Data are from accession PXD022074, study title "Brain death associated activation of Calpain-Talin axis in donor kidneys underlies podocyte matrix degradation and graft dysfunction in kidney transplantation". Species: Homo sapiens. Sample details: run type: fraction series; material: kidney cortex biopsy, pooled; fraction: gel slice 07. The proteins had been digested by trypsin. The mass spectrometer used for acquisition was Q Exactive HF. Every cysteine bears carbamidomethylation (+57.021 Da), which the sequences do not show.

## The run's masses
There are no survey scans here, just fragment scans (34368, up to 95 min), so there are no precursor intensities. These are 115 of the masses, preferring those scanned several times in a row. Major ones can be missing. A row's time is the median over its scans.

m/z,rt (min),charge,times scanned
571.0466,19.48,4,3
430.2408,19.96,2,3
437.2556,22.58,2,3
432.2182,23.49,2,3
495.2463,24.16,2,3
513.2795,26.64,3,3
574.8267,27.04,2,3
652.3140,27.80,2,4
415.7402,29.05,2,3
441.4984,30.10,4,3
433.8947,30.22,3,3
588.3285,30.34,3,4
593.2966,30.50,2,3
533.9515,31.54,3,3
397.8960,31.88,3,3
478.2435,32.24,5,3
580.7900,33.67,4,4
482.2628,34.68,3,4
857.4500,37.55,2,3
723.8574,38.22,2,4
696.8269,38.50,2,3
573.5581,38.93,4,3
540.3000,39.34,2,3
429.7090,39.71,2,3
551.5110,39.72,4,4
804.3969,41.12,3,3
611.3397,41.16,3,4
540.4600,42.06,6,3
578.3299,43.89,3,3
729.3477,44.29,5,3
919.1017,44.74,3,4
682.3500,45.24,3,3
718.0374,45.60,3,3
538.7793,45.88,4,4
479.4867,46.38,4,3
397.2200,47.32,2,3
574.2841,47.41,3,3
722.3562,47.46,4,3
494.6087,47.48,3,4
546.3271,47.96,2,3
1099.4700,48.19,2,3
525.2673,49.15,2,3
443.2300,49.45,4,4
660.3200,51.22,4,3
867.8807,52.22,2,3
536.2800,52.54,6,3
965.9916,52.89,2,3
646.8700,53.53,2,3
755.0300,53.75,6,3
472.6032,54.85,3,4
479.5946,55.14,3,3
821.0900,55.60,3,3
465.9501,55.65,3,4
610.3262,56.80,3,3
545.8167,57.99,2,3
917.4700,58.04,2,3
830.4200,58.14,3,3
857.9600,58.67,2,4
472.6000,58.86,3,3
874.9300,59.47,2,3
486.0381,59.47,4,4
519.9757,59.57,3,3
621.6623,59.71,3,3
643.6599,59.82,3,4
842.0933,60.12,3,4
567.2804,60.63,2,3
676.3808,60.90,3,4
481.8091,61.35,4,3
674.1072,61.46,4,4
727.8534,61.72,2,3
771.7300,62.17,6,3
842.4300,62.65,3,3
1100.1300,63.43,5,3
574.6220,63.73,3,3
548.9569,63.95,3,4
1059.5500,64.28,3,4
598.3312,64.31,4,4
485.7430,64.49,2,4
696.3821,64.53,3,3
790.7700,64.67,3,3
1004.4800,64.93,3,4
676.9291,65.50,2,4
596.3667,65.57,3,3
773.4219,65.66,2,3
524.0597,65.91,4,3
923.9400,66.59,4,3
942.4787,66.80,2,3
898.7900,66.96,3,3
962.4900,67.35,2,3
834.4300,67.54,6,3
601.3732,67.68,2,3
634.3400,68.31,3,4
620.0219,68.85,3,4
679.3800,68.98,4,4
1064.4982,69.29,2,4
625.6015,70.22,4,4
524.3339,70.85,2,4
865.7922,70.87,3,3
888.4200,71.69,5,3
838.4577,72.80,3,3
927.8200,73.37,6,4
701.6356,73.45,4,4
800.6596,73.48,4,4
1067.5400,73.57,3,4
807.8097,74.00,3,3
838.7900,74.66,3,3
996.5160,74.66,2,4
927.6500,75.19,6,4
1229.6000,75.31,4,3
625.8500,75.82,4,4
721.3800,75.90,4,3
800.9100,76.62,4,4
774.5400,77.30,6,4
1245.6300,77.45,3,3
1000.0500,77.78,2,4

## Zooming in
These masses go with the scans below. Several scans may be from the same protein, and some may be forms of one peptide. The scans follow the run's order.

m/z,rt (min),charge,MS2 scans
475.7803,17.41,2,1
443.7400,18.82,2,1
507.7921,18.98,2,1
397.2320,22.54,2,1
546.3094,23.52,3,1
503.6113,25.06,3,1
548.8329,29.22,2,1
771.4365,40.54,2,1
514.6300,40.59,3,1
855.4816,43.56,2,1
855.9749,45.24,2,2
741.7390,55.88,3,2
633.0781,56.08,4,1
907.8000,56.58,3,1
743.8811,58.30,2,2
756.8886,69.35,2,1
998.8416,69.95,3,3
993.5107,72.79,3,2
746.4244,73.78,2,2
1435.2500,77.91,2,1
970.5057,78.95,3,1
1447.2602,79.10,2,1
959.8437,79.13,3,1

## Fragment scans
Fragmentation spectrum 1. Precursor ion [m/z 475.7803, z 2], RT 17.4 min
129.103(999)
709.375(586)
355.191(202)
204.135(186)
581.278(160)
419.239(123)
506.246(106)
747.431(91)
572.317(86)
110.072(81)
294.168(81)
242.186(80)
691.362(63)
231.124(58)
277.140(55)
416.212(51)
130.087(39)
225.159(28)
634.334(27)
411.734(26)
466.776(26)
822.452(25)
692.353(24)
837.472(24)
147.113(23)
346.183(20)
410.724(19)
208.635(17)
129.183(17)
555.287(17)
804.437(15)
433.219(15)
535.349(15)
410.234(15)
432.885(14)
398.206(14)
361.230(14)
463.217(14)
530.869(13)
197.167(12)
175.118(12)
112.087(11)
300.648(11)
Putative peptide: LKHRPDGK
Estimated probability: 0.99
Fragment ions: 110.072 -> Imm-H; 112.087 -> Imm-R-NH3; 129.103 -> y1-H2O+; 130.087 -> y1-NH3+; 147.113 -> y1+; 204.135 -> y2+; 225.159 -> b2-NH3+; 242.186 -> b2+; 294.168 -> internal HR; 346.183 -> y6-H2O++; 355.191 -> y6++; 398.206 -> y4-H2O+; 410.234 -> y7-H2O++; 410.724 -> y7-NH3++; 416.212 -> y4+; 419.239 -> y7++; 466.776 -> p-H2O++; 506.246 -> internal HRPD; 535.349 -> b4+; 555.287 -> y5-NH3+; 572.317 -> y5+; 691.362 -> y6-H2O+; 692.353 -> y6-NH3+; 709.375 -> y6+; 747.431 -> b6+; 837.472 -> y7+

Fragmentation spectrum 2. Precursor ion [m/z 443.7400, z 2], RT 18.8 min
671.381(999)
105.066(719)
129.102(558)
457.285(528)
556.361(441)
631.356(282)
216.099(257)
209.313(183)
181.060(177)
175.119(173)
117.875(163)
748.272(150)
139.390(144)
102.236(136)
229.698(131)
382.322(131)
Putative peptide: SQDVGRPK
Estimated probability: 0.90
Fragment ions: 129.102 -> y1-H2O+; 216.099 -> b2+; 457.285 -> y4+; 556.361 -> y5+; 671.381 -> y6+

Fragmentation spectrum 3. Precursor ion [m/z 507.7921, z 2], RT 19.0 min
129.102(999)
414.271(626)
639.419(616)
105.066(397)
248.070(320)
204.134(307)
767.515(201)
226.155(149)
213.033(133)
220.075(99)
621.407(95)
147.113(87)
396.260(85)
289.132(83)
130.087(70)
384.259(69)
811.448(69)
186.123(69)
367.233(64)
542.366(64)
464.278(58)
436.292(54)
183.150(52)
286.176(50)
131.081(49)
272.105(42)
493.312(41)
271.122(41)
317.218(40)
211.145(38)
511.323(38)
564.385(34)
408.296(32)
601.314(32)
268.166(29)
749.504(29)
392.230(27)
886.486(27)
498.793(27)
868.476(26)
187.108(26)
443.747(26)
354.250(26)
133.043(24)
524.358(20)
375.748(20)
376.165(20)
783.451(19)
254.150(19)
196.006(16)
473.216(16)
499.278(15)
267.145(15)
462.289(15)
Putative peptide: SCKPKPIGK
Estimated probability: 0.99
Fragment ions: 129.102 -> y1-H2O+; 130.087 -> y1-NH3+; 133.043 -> Imm-C(cam); 147.113 -> y1+; 183.150 -> internal PI-CO; 186.123 -> y2-H2O+; 187.108 -> y2-NH3+; 204.134 -> y2+; 211.145 -> internal PI; 220.075 -> a2+; 226.155 -> internal KP; 248.070 -> b2+; 268.166 -> internal PIG; 289.132 -> internal CK; 317.218 -> y3+; 354.250 -> internal KPK; 375.748 -> y7-NH3++; 376.165 -> b3+; 384.259 -> y7++; 396.260 -> y4-H2O+; 414.271 -> y4+; 436.292 -> internal PKPI; 464.278 -> y8++; 473.216 -> b4+; 493.312 -> internal PKPIG; 499.278 -> p-NH3++; 542.366 -> y5+; 601.314 -> b5+; 639.419 -> y6+; 767.515 -> y7+; 783.451 -> a7+; 811.448 -> b7+; 868.476 -> b8+

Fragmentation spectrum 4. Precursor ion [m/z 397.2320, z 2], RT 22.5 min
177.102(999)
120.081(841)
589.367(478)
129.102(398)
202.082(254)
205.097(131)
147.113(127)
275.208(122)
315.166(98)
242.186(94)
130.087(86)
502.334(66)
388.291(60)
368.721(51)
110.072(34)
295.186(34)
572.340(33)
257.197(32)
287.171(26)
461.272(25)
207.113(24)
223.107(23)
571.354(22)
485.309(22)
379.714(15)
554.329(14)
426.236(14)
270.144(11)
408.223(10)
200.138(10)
Putative peptide: GFSNLKK
Estimated probability: 0.99
Fragment ions: 120.081 -> Imm-F; 129.102 -> y1-H2O+; 130.087 -> y1-NH3+; 147.113 -> y1+; 177.102 -> a2+; 202.082 -> internal SN; 205.097 -> b2+; 242.186 -> internal LK; 257.197 -> y2-H2O+; 275.208 -> y2+; 295.186 -> y5++; 315.166 -> internal SNL; 368.721 -> y6++; 388.291 -> y3+; 485.309 -> y4-NH3+; 502.334 -> y4+; 571.354 -> y5-H2O+; 572.340 -> y5-NH3+; 589.367 -> y5+

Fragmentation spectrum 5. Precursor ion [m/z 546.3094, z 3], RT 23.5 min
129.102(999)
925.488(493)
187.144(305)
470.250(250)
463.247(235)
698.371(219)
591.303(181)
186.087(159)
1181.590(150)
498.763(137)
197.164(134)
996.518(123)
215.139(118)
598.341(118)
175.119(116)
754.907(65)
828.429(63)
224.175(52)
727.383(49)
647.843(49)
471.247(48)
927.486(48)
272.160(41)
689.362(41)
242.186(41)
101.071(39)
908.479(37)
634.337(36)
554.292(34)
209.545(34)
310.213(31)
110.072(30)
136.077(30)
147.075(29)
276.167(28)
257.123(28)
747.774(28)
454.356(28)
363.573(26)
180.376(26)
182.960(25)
Putative peptide: KITIGQAPTEKGHTR
Estimated probability: 0.99
Fragment ions: 101.071 -> Imm-Q; 110.072 -> Imm-H; 175.119 -> y1+; 186.087 -> internal GQ; 187.144 -> internal IT-CO; 215.139 -> internal IT; 224.175 -> b2-H2O+; 242.186 -> b2+; 257.123 -> internal GQA; 272.160 -> internal TIG; 276.167 -> y2+; 463.247 -> y8++; 470.250 -> y4+; 498.763 -> y9++; 591.303 -> y11++; 598.341 -> y5+; 647.843 -> y12++; 689.362 -> y13-H2O++; 698.371 -> y13++; 727.383 -> y6+; 754.907 -> y14++; 828.429 -> y7+; 925.488 -> y8+; 996.518 -> y9+; 1181.590 -> y11+

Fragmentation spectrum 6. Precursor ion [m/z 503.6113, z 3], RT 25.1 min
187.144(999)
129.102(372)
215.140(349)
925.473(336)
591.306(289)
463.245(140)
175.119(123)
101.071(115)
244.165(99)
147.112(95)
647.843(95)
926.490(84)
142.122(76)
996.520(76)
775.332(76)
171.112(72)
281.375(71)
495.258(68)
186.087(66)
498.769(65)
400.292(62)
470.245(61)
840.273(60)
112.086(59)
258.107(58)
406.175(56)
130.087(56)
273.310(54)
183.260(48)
Relative to scan 5, the neutral mass is about 128.09 Da lighter. Shared peaks include scan 5's y1+, y4+, y8+, y8++, y9+, y9++, y11++ and y12++.
Putative peptide: ITIGQAPTEKGHTR
Estimated probability: 0.90
Fragment ions: 101.071 -> Imm-Q; 112.086 -> Imm-R-NH3; 171.112 -> internal IG; 175.119 -> y1+; 186.087 -> internal GQ; 187.144 -> a2+; 215.140 -> b2+; 463.245 -> y8++; 470.245 -> y4+; 498.769 -> y9++; 591.306 -> y11++; 647.843 -> y12++; 925.473 -> y8+; 996.520 -> y9+

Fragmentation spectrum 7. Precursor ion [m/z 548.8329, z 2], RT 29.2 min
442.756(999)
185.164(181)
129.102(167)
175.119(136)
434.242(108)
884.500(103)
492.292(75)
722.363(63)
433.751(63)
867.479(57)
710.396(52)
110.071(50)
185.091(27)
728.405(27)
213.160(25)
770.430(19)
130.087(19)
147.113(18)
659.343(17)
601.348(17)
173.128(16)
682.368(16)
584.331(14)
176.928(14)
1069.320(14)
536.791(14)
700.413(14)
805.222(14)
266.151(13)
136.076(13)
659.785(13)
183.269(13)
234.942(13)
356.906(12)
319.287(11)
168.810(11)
Putative peptide: LVPSVNGVRR
Estimated probability: 0.99
Fragment ions: 175.119 -> y1+; 185.091 -> internal PS; 185.164 -> a2+; 213.160 -> b2+; 433.751 -> y8-H2O++; 434.242 -> y8-NH3++; 442.756 -> y8++; 492.292 -> y9++; 584.331 -> y5-NH3+; 601.348 -> y5+; 700.413 -> y6+; 770.430 -> y7-NH3+; 867.479 -> y8-NH3+; 884.500 -> y8+

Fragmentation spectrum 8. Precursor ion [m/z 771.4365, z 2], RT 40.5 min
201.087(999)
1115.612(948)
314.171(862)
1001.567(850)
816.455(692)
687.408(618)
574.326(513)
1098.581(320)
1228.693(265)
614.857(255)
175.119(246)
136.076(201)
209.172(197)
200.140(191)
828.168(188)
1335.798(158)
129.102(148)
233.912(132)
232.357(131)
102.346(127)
Putative peptide: AEILNGKEISAQIR
Estimated probability: 0.99
Fragment ions: 175.119 -> y1+; 201.087 -> b2+; 314.171 -> b3+; 574.326 -> y5+; 614.857 -> y11++; 687.408 -> y6+; 816.455 -> y7+; 1001.567 -> y9+; 1098.581 -> y10-NH3+; 1115.612 -> y10+; 1228.693 -> y11+

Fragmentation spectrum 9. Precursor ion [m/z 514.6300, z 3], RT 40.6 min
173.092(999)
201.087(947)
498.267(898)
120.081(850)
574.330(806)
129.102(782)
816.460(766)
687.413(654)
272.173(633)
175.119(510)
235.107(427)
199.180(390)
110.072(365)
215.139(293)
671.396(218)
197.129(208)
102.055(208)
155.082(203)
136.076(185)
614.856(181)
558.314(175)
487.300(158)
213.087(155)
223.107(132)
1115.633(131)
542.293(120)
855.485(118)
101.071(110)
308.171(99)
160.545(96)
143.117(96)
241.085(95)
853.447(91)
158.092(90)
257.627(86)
Same neutral mass as scan 8, in a different charge state and at about the same time. Recurring here: that scan's b2+, y1+, y5+, y6+, y7+, y10+ and y11++.
Putative peptide: AEILNGKEISAQIR
Estimated probability: 0.99
Fragment ions: 101.071 -> Imm-Q; 102.055 -> Imm-E; 158.092 -> y1-NH3+; 173.092 -> a2+; 175.119 -> y1+; 201.087 -> b2+; 487.300 -> y4+; 558.314 -> y10++; 574.330 -> y5+; 614.856 -> y11++; 671.396 -> y12++; 687.413 -> y6+; 816.460 -> y7+; 1115.633 -> y10+

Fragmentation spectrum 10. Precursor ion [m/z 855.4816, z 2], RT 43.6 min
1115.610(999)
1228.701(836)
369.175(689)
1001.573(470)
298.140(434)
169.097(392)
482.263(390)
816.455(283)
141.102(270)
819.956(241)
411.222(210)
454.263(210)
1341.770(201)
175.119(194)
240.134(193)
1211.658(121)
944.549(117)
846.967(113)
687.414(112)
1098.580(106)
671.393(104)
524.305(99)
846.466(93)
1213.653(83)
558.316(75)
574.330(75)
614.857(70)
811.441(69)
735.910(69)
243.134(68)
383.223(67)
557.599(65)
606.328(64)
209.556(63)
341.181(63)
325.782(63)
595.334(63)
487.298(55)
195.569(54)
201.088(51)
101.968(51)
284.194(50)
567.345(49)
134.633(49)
Relative to scan 9, this peptide measures about 168.08 Da heavier. The peaks in common include scan 9's y4+, y5+, y6+, y7+, y10+, y10++, y11++ and y12++. Moved by the same mass: scan 9's b2+ to 369.175 (b4+ here).
Putative peptide: APAEILNGKEISAQIR
Estimated probability: 0.99
Fragment ions: 141.102 -> a2+; 169.097 -> b2+; 175.119 -> y1+; 201.088 -> internal AE; 240.134 -> b3+; 243.134 -> internal EI; 298.140 -> internal PAE; 341.181 -> a4+; 369.175 -> b4+; 411.222 -> internal PAEI; 454.263 -> a5+; 482.263 -> b5+; 487.298 -> y4+; 524.305 -> internal PAEIL; 558.316 -> y10++; 574.330 -> y5+; 614.857 -> y11++; 671.393 -> y12++; 687.414 -> y6+; 735.910 -> y13++; 811.441 -> y15-NH3++; 816.455 -> y7+; 819.956 -> y15++; 846.466 -> p-H2O++; 846.967 -> p-NH3++; 944.549 -> y8+; 1001.573 -> y9+; 1098.580 -> y10-NH3+; 1115.610 -> y10+; 1211.658 -> y11-NH3+; 1228.701 -> y11+; 1341.770 -> y12+

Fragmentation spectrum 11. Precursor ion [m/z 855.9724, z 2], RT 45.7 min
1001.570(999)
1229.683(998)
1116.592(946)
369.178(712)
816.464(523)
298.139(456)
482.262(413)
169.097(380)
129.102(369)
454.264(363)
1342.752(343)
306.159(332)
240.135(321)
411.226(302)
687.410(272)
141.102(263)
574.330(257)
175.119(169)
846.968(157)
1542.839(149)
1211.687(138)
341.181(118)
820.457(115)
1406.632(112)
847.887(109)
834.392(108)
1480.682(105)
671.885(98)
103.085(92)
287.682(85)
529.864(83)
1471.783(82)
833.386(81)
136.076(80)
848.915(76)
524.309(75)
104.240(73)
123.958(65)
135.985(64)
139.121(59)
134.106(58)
Relative to scan 10, the neutral mass is about 0.98 Da heavier. The peaks in common include that scan's b3+, b4+, b5+, y1+, y5+, y6+, y7+ and y9+. Moved by the same mass, divided by the ion's charge: that scan's y10+ to 1116.592, y11+ to 1229.683, y12+ to 1342.752, y12++ to 671.885, y15++ to 820.457.
Putative peptide: APAEILN(deam)GKEISAQIR
Estimated probability: 0.99
Fragment ions: 141.102 -> a2+; 169.097 -> b2+; 175.119 -> y1+; 240.135 -> b3+; 298.139 -> internal PAE; 341.181 -> a4+; 369.178 -> b4+; 411.226 -> internal PAEI; 454.264 -> a5+; 482.262 -> b5+; 524.309 -> internal PAEIL; 574.330 -> y5+; 671.885 -> y12++; 687.410 -> y6+; 816.464 -> y7+; 820.457 -> y15++; 846.968 -> p-H2O++; 1001.570 -> y9+; 1116.592 -> y10+; 1211.687 -> y11-H2O+; 1229.683 -> y11+; 1342.752 -> y12+; 1471.783 -> y13+; 1542.839 -> y14+

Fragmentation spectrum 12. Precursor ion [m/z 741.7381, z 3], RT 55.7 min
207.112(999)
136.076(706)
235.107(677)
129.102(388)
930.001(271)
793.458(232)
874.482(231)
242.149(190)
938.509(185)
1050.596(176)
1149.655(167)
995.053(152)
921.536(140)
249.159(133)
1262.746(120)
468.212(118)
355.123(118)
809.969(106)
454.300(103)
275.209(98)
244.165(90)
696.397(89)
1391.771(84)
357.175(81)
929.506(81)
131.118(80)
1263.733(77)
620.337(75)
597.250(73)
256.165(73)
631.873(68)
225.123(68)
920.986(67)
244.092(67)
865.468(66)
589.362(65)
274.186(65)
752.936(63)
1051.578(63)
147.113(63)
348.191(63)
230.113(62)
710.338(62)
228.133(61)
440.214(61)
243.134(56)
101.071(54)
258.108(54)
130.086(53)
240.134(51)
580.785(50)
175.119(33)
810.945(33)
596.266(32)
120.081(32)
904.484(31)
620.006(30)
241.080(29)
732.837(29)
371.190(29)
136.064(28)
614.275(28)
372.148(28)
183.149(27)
Compared with scan 4, the neutral mass is about 1429.74 Da heavier. The peaks in common include that scan's y1+, y2+ and y5+.
Putative peptide: AYIQENLELVEKGFSNLKK
Estimated probability: 0.99
Fragment ions: 101.071 -> Imm-Q; 120.081 -> Imm-F; 129.102 -> y1-H2O+; 130.086 -> y1-NH3+; 136.076 -> Imm-Y; 147.113 -> y1+; 207.112 -> a2+; 225.123 -> internal LE-H2O; 228.133 -> internal NL; 230.113 -> internal QE-CO; 235.107 -> b2+; 242.149 -> internal IQ; 243.134 -> internal LE; 244.092 -> internal EN; 258.108 -> internal QE; 275.209 -> y2+; 348.191 -> b3+; 357.175 -> internal ENL; 371.190 -> internal IQE; 372.148 -> internal QEN; 589.362 -> y5+; 631.873 -> y11++; 696.397 -> y12++; 752.936 -> y13++; 793.458 -> y7+; 809.969 -> y14++; 865.468 -> y15-H2O++; 874.482 -> y15++; 921.536 -> y8+; 929.506 -> y16-H2O++; 930.001 -> y16-NH3++; 938.509 -> y16++; 995.053 -> y17++; 1050.596 -> y9+; 1149.655 -> y10+; 1262.746 -> y11+; 1391.771 -> y12+

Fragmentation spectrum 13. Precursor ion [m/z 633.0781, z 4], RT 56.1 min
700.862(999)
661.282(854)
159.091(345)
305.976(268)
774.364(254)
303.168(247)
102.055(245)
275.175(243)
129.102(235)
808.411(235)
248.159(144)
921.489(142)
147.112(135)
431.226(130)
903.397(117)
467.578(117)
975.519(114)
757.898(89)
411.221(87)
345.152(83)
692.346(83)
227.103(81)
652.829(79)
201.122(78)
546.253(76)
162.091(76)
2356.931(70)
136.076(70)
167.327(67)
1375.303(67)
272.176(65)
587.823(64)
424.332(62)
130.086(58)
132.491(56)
Putative peptide: (+26)-IYGADDIELLPEAQHKAEVYTK
Estimated probability: 0.90
Fragment ions: 102.055 -> Imm-E; 129.102 -> y1-H2O+; 130.086 -> y1-NH3+; 136.076 -> Imm-Y; 147.112 -> y1+; 227.103 -> internal PE; 248.159 -> y2+; 275.175 -> a2+; 303.168 -> b2+; 411.221 -> y3+; 431.226 -> b4+; 467.578 -> y12+++; 546.253 -> b5+; 587.823 -> y10++; 661.282 -> b6+; 692.346 -> y12-NH3++; 700.862 -> y12++; 774.364 -> b7+; 903.397 -> b8+; 975.519 -> y8+

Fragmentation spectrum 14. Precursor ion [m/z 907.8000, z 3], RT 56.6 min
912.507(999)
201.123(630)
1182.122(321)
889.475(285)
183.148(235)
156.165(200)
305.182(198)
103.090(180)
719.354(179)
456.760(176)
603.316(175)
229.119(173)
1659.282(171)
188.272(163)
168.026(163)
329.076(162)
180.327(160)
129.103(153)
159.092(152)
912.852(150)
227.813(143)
Putative peptide: DLEPLKRTEEEPLEEPLDEALVR isolated at M+1
Estimated probability: 0.60
Fragment ions: 201.123 -> a2+; 229.119 -> b2+; 456.760 -> y8++; 719.354 -> b12++; 912.507 -> y8+; 1182.122 -> y20++

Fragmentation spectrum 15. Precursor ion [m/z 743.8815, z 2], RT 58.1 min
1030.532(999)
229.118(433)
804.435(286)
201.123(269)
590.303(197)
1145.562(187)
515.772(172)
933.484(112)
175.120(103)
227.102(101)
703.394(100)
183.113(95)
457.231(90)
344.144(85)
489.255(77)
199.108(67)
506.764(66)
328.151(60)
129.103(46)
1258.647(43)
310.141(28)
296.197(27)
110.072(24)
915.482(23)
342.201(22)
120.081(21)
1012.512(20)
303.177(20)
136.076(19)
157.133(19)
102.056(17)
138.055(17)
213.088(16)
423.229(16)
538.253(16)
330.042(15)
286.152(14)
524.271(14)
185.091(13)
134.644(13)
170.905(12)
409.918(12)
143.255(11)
Putative peptide: LDIDPETITWQR
Estimated probability: 0.99
Fragment ions: 102.056 -> Imm-E; 175.120 -> y1+; 185.091 -> internal DP-CO; 199.108 -> internal PE-CO; 201.123 -> a2+; 213.088 -> internal DP; 227.102 -> internal PE; 229.118 -> b2+; 286.152 -> y2-NH3+; 303.177 -> y2+; 310.141 -> internal PET-H2O; 328.151 -> internal PET; 342.201 -> b3+; 344.144 -> internal DID; 457.231 -> b4+; 489.255 -> y3+; 506.764 -> y8-H2O++; 515.772 -> y8++; 590.303 -> y4+; 703.394 -> y5+; 804.435 -> y6+; 915.482 -> y7-H2O+; 933.484 -> y7+; 1012.512 -> y8-H2O+; 1030.532 -> y8+; 1145.562 -> y9+; 1258.647 -> y10+

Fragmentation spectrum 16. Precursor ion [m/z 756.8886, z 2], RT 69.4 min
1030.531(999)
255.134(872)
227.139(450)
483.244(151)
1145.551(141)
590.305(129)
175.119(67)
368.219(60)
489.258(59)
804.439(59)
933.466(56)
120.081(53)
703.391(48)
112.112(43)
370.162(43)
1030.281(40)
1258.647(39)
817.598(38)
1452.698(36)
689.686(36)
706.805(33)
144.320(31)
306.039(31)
Compared with scan 15, the neutral mass is about 26.01 Da heavier. Recurring here: scan 15's y1+, y3+, y4+, y5+, y6+, y8+, y9+ and y10+. Shifted by that mass: that scan's b2+ to 255.134, b3+ to 368.219, b4+ to 483.244.
Putative peptide: (+26)-LDIDPETITWQR
Estimated probability: 0.85
Fragment ions: 112.112 -> a1+; 175.119 -> y1+; 227.139 -> a2+; 255.134 -> b2+; 368.219 -> b3+; 483.244 -> b4+; 489.258 -> y3+; 590.305 -> y4+; 703.391 -> y5+; 804.439 -> y6+; 1030.531 -> y8+; 1145.551 -> y9+; 1258.647 -> y10+

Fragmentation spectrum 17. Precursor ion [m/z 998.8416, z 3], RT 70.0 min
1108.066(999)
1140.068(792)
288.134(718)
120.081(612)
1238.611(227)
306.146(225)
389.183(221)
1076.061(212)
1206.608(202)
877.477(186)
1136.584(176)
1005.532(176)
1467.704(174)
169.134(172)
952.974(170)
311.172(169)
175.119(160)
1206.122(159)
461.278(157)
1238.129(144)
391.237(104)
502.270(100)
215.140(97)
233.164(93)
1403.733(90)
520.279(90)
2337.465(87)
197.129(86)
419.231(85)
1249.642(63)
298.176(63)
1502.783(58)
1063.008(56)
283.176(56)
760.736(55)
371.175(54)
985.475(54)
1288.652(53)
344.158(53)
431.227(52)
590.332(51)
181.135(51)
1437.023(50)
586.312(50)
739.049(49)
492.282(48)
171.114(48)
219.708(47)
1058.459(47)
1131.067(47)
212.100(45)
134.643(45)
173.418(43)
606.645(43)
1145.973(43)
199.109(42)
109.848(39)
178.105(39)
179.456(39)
Putative peptide: ASFITPVPGGVGPM(ox)TVAM(ox)LMQSTVESAKR
Estimated probability: 0.85
Fragment ions: 120.081 -> Imm-F; 169.134 -> internal PV-CO; 171.114 -> internal VA; 175.119 -> y1+; 197.129 -> internal PV; 199.109 -> internal TP; 215.140 -> internal IT; 288.134 -> b3-H2O+; 298.176 -> internal TPV; 306.146 -> b3+; 311.172 -> internal VPGG; 391.237 -> a4+; 419.231 -> b4+; 461.278 -> y4+; 492.282 -> a5+; 502.270 -> b5-H2O+; 520.279 -> b5+; 590.332 -> y5+; 877.477 -> y8+; 1005.532 -> y9+; 1108.066 -> y22-CH4SO++; 1131.067 -> y22-H2O++; 1136.584 -> y10+; 1140.068 -> y22++; 1206.122 -> y24-CH4SO++; 1238.129 -> y24++; 1288.652 -> y25++; 1403.733 -> y13-CH4SO+

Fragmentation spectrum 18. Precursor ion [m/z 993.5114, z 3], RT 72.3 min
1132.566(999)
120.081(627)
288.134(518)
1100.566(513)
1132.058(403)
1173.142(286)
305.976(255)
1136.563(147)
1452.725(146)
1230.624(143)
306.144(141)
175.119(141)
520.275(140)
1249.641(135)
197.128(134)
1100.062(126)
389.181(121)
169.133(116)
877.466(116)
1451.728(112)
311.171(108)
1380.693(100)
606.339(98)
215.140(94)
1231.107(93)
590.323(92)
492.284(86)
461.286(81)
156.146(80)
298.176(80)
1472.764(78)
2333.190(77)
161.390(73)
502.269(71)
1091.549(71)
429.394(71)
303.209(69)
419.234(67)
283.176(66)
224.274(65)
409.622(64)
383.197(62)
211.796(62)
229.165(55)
Relative to scan 17, the neutral mass is about 15.99 Da lighter. Recurring here: that scan's b3+, b4+, b5+, y1+, y4+, y5+, y8+ and y10+. Moved by the same mass, divided by the ion's charge: that scan's y22++ to 1132.058.
Putative peptide: ASFITPVPGGVGPM(ox)TVAMLMQSTVESAKR
Estimated probability: 0.90
Fragment ions: 120.081 -> Imm-F; 169.133 -> internal PV-CO; 175.119 -> y1+; 197.128 -> internal PV; 215.140 -> internal IT; 288.134 -> b3-H2O+; 298.176 -> internal TPV; 303.209 -> y2+; 306.144 -> b3+; 311.171 -> internal VPGG; 419.234 -> b4+; 461.286 -> y4+; 502.269 -> b5-H2O+; 520.275 -> b5+; 590.323 -> y5+; 877.466 -> y8+; 1100.062 -> y22-CH4SO++; 1132.058 -> y22++; 1132.566 -> y22++ 13C; 1136.563 -> y10+; 1249.641 -> y11+; 1380.693 -> y12+; 1451.728 -> y13+; 1452.725 -> y13+ 13C

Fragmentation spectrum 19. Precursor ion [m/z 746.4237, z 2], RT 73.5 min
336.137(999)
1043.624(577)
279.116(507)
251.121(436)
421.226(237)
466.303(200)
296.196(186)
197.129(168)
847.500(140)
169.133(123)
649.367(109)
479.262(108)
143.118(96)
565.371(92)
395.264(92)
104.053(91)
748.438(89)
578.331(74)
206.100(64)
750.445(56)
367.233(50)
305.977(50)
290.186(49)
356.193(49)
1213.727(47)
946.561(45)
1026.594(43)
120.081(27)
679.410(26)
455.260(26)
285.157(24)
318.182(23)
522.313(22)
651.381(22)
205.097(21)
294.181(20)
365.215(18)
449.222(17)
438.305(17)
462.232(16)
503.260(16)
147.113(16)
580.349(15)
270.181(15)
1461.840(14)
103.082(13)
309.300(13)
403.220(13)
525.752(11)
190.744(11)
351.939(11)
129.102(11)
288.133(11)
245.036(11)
Putative peptide: MFGIPVVVAVNAFK
Estimated probability: 0.99
Fragment ions: 104.053 -> Imm-M; 120.081 -> Imm-F; 129.102 -> y1-H2O+; 147.113 -> y1+; 169.133 -> internal PV-CO; 197.129 -> internal PV; 205.097 -> internal FG; 251.121 -> a2+; 270.181 -> internal VVA; 279.116 -> b2+; 285.157 -> internal AVN; 294.181 -> y2+; 296.196 -> internal PVV; 318.182 -> internal FGI; 336.137 -> b3+; 356.193 -> internal AVNA; 365.215 -> y3+; 367.233 -> internal GIPV; 395.264 -> internal PVVV; 421.226 -> a4+; 449.222 -> b4+; 462.232 -> y4-NH3+; 466.303 -> internal PVVVA; 479.262 -> y4+; 522.313 -> y10++; 565.371 -> internal PVVVAV; 578.331 -> y5+; 649.367 -> y6+; 748.438 -> y7+; 847.500 -> y8+; 946.561 -> y9+; 1026.594 -> y10-NH3+; 1043.624 -> y10+; 1213.727 -> y12+

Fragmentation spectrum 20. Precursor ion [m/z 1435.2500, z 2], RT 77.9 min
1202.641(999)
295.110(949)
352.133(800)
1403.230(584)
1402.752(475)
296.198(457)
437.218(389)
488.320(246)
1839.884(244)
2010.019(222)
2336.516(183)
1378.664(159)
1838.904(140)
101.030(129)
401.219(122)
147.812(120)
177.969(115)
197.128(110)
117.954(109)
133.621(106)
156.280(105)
Putative peptide: M(ox)FGIPVVVAVNAFKTDTESELDLISR isolated at M+2
Estimated probability: 0.30
Next best: M(ox)FGIPVVVAVN(deam)AFKTDTESELDLISR isolated at M+1 0.30
The extra dalton could be deamidation or an isotope peak.
Fragment ions (best match): 295.110 -> b2+; 296.198 -> internal PVV; 352.133 -> b3+; 401.219 -> b4-CH4SO+; 488.320 -> y4+; 1378.664 -> y12+; 1838.904 -> y16+

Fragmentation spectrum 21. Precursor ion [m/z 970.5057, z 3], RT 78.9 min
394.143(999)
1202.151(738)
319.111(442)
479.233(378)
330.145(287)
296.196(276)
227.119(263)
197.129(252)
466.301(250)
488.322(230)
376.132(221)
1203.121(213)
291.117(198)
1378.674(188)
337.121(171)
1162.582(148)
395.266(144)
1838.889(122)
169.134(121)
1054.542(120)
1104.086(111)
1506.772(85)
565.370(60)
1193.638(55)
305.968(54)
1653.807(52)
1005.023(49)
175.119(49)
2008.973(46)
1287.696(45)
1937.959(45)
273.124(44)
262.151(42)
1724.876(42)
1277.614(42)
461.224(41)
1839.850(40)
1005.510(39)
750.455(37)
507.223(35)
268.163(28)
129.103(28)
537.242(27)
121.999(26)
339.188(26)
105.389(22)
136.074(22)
Putative peptide: (ac)-M(ox)FGIPVVVAVNAFKTDTESELDLISR
Estimated probability: 0.85
Fragment ions: 169.134 -> internal PV-CO; 175.119 -> y1+; 197.129 -> internal PV; 262.151 -> y2+; 268.163 -> internal GIP; 273.124 -> b2-CH4SO+; 296.196 -> internal PVV; 319.111 -> b2-H2O+; 330.145 -> b3-CH4SO+; 337.121 -> b2+; 376.132 -> b3-H2O+; 394.143 -> b3+; 395.266 -> internal PVVV; 466.301 -> internal PVVVA; 479.233 -> a4+; 488.322 -> y4+; 507.223 -> b4+; 565.370 -> internal PVVVAV; 1005.023 -> y18++; 1054.542 -> y19++; 1104.086 -> y20++; 1162.582 -> y10+; 1193.638 -> y22-NH3++; 1202.151 -> y22++; 1277.614 -> y11+; 1378.674 -> y12+; 1506.772 -> y13+; 1653.807 -> y14+; 1724.876 -> y15+; 1838.889 -> y16+; 1937.959 -> y17+

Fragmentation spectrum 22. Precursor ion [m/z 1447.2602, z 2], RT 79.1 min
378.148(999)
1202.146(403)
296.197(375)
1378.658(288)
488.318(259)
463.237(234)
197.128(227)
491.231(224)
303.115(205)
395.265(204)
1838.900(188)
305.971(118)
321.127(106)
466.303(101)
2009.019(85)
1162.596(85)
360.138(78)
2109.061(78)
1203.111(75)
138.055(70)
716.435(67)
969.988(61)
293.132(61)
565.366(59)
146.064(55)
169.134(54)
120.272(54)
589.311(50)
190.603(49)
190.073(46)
Putative peptide: (ac)-MFGIPVVVAVNAFKTDTESELDLISR
Estimated probability: 0.35
Fragment ions: 146.064 -> a1+; 169.134 -> internal PV-CO; 197.128 -> internal PV; 293.132 -> a2+; 296.197 -> internal PVV; 303.115 -> b2-H2O+; 321.127 -> b2+; 360.138 -> b3-H2O+; 378.148 -> b3+; 395.265 -> internal PVVV; 463.237 -> a4+; 466.303 -> internal PVVVA; 488.318 -> y4+; 491.231 -> b4+; 716.435 -> y6+; 1162.596 -> y10+; 1202.146 -> y22++; 1378.658 -> y12+; 1838.900 -> y16+; 2009.019 -> y18+

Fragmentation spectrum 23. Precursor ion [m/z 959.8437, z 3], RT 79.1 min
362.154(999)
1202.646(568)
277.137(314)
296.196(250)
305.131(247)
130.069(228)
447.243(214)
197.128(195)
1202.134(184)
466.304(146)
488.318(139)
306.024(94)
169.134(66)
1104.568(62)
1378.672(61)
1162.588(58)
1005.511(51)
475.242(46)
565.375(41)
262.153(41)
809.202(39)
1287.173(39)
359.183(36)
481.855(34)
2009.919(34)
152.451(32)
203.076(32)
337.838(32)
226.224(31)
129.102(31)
Putative peptide: (+26)-MFGIPVVVAVNAFKTDTESELDLISR
Estimated probability: 0.35
Fragment ions: 130.069 -> a1+; 169.134 -> internal PV-CO; 197.128 -> internal PV; 262.153 -> y2+; 277.137 -> a2+; 296.196 -> internal PVV; 305.131 -> b2+; 362.154 -> b3+; 447.243 -> a4+; 466.304 -> internal PVVVA; 475.242 -> b4+; 488.318 -> y4+; 1162.588 -> y10+; 1202.134 -> y22++; 1287.173 -> y24++; 1378.672 -> y12+

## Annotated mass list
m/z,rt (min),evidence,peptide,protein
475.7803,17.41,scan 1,LKHRPDGK,MTHFD1
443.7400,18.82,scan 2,SQDVGRPK,UBA7
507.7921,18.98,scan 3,SCKPKPIGK,MTHFD1
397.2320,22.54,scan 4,GFSNLKK,MTHFD1
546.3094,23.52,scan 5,KITIGQAPTEKGHTR,MTHFD1
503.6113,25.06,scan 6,ITIGQAPTEKGHTR,MTHFD1
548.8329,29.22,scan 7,LVPSVNGVRR,MTHFD1
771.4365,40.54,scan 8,AEILNGKEISAQIR,MTHFD1
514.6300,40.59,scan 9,AEILNGKEISAQIR,MTHFD1
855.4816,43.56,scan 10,APAEILNGKEISAQIR,MTHFD1
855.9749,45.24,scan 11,APAEILN(deam)GKEISAQIR,MTHFD1
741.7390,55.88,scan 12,AYIQENLELVEKGFSNLKK,MTHFD1
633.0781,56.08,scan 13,(+26)-IYGADDIELLPEAQHKAEVYTK,MTHFD1
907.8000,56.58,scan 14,DLEPLKRTEEEPLEEPLDEALVR isolated at M+1 (uncertain),"UBA7, if the peptide is right"
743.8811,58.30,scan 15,LDIDPETITWQR,MTHFD1
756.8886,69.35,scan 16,(+26)-LDIDPETITWQR,MTHFD1
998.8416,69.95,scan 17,ASFITPVPGGVGPM(ox)TVAM(ox)LMQSTVESAKR,MTHFD1
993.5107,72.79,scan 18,ASFITPVPGGVGPM(ox)TVAMLMQSTVESAKR,MTHFD1
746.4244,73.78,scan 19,MFGIPVVVAVNAFK,MTHFD1
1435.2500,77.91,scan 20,M(ox)FGIPVVVAVNAFKTDTESELDLISR isolated at M+2 (only a guess),"MTHFD1, if the peptide is right"
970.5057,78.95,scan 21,(ac)-M(ox)FGIPVVVAVNAFKTDTESELDLISR,MTHFD1
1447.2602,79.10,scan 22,(ac)-MFGIPVVVAVNAFKTDTESELDLISR (only a guess),"MTHFD1, if the peptide is right"
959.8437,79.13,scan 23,(+26)-MFGIPVVVAVNAFKTDTESELDLISR (only a guess),"MTHFD1, if the peptide is right"

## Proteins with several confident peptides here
- Scans 1, 3, 4, 5, 6, 7, 8, 9, 10, 11, 12, 13, 15, 16, 17, 18, 19 and 21: 14 peptides of C-1-tetrahydrofolate synthase, cytoplasmic (MTHFD1, P11586). These scans cover residues 2-17, 265-293, 325-333, 363-370, 479-488, 521-532, 543-557, 722-740, 747-772 and 833-854 of its 935 residues. Scans 20, 22 and 23 may belong here too.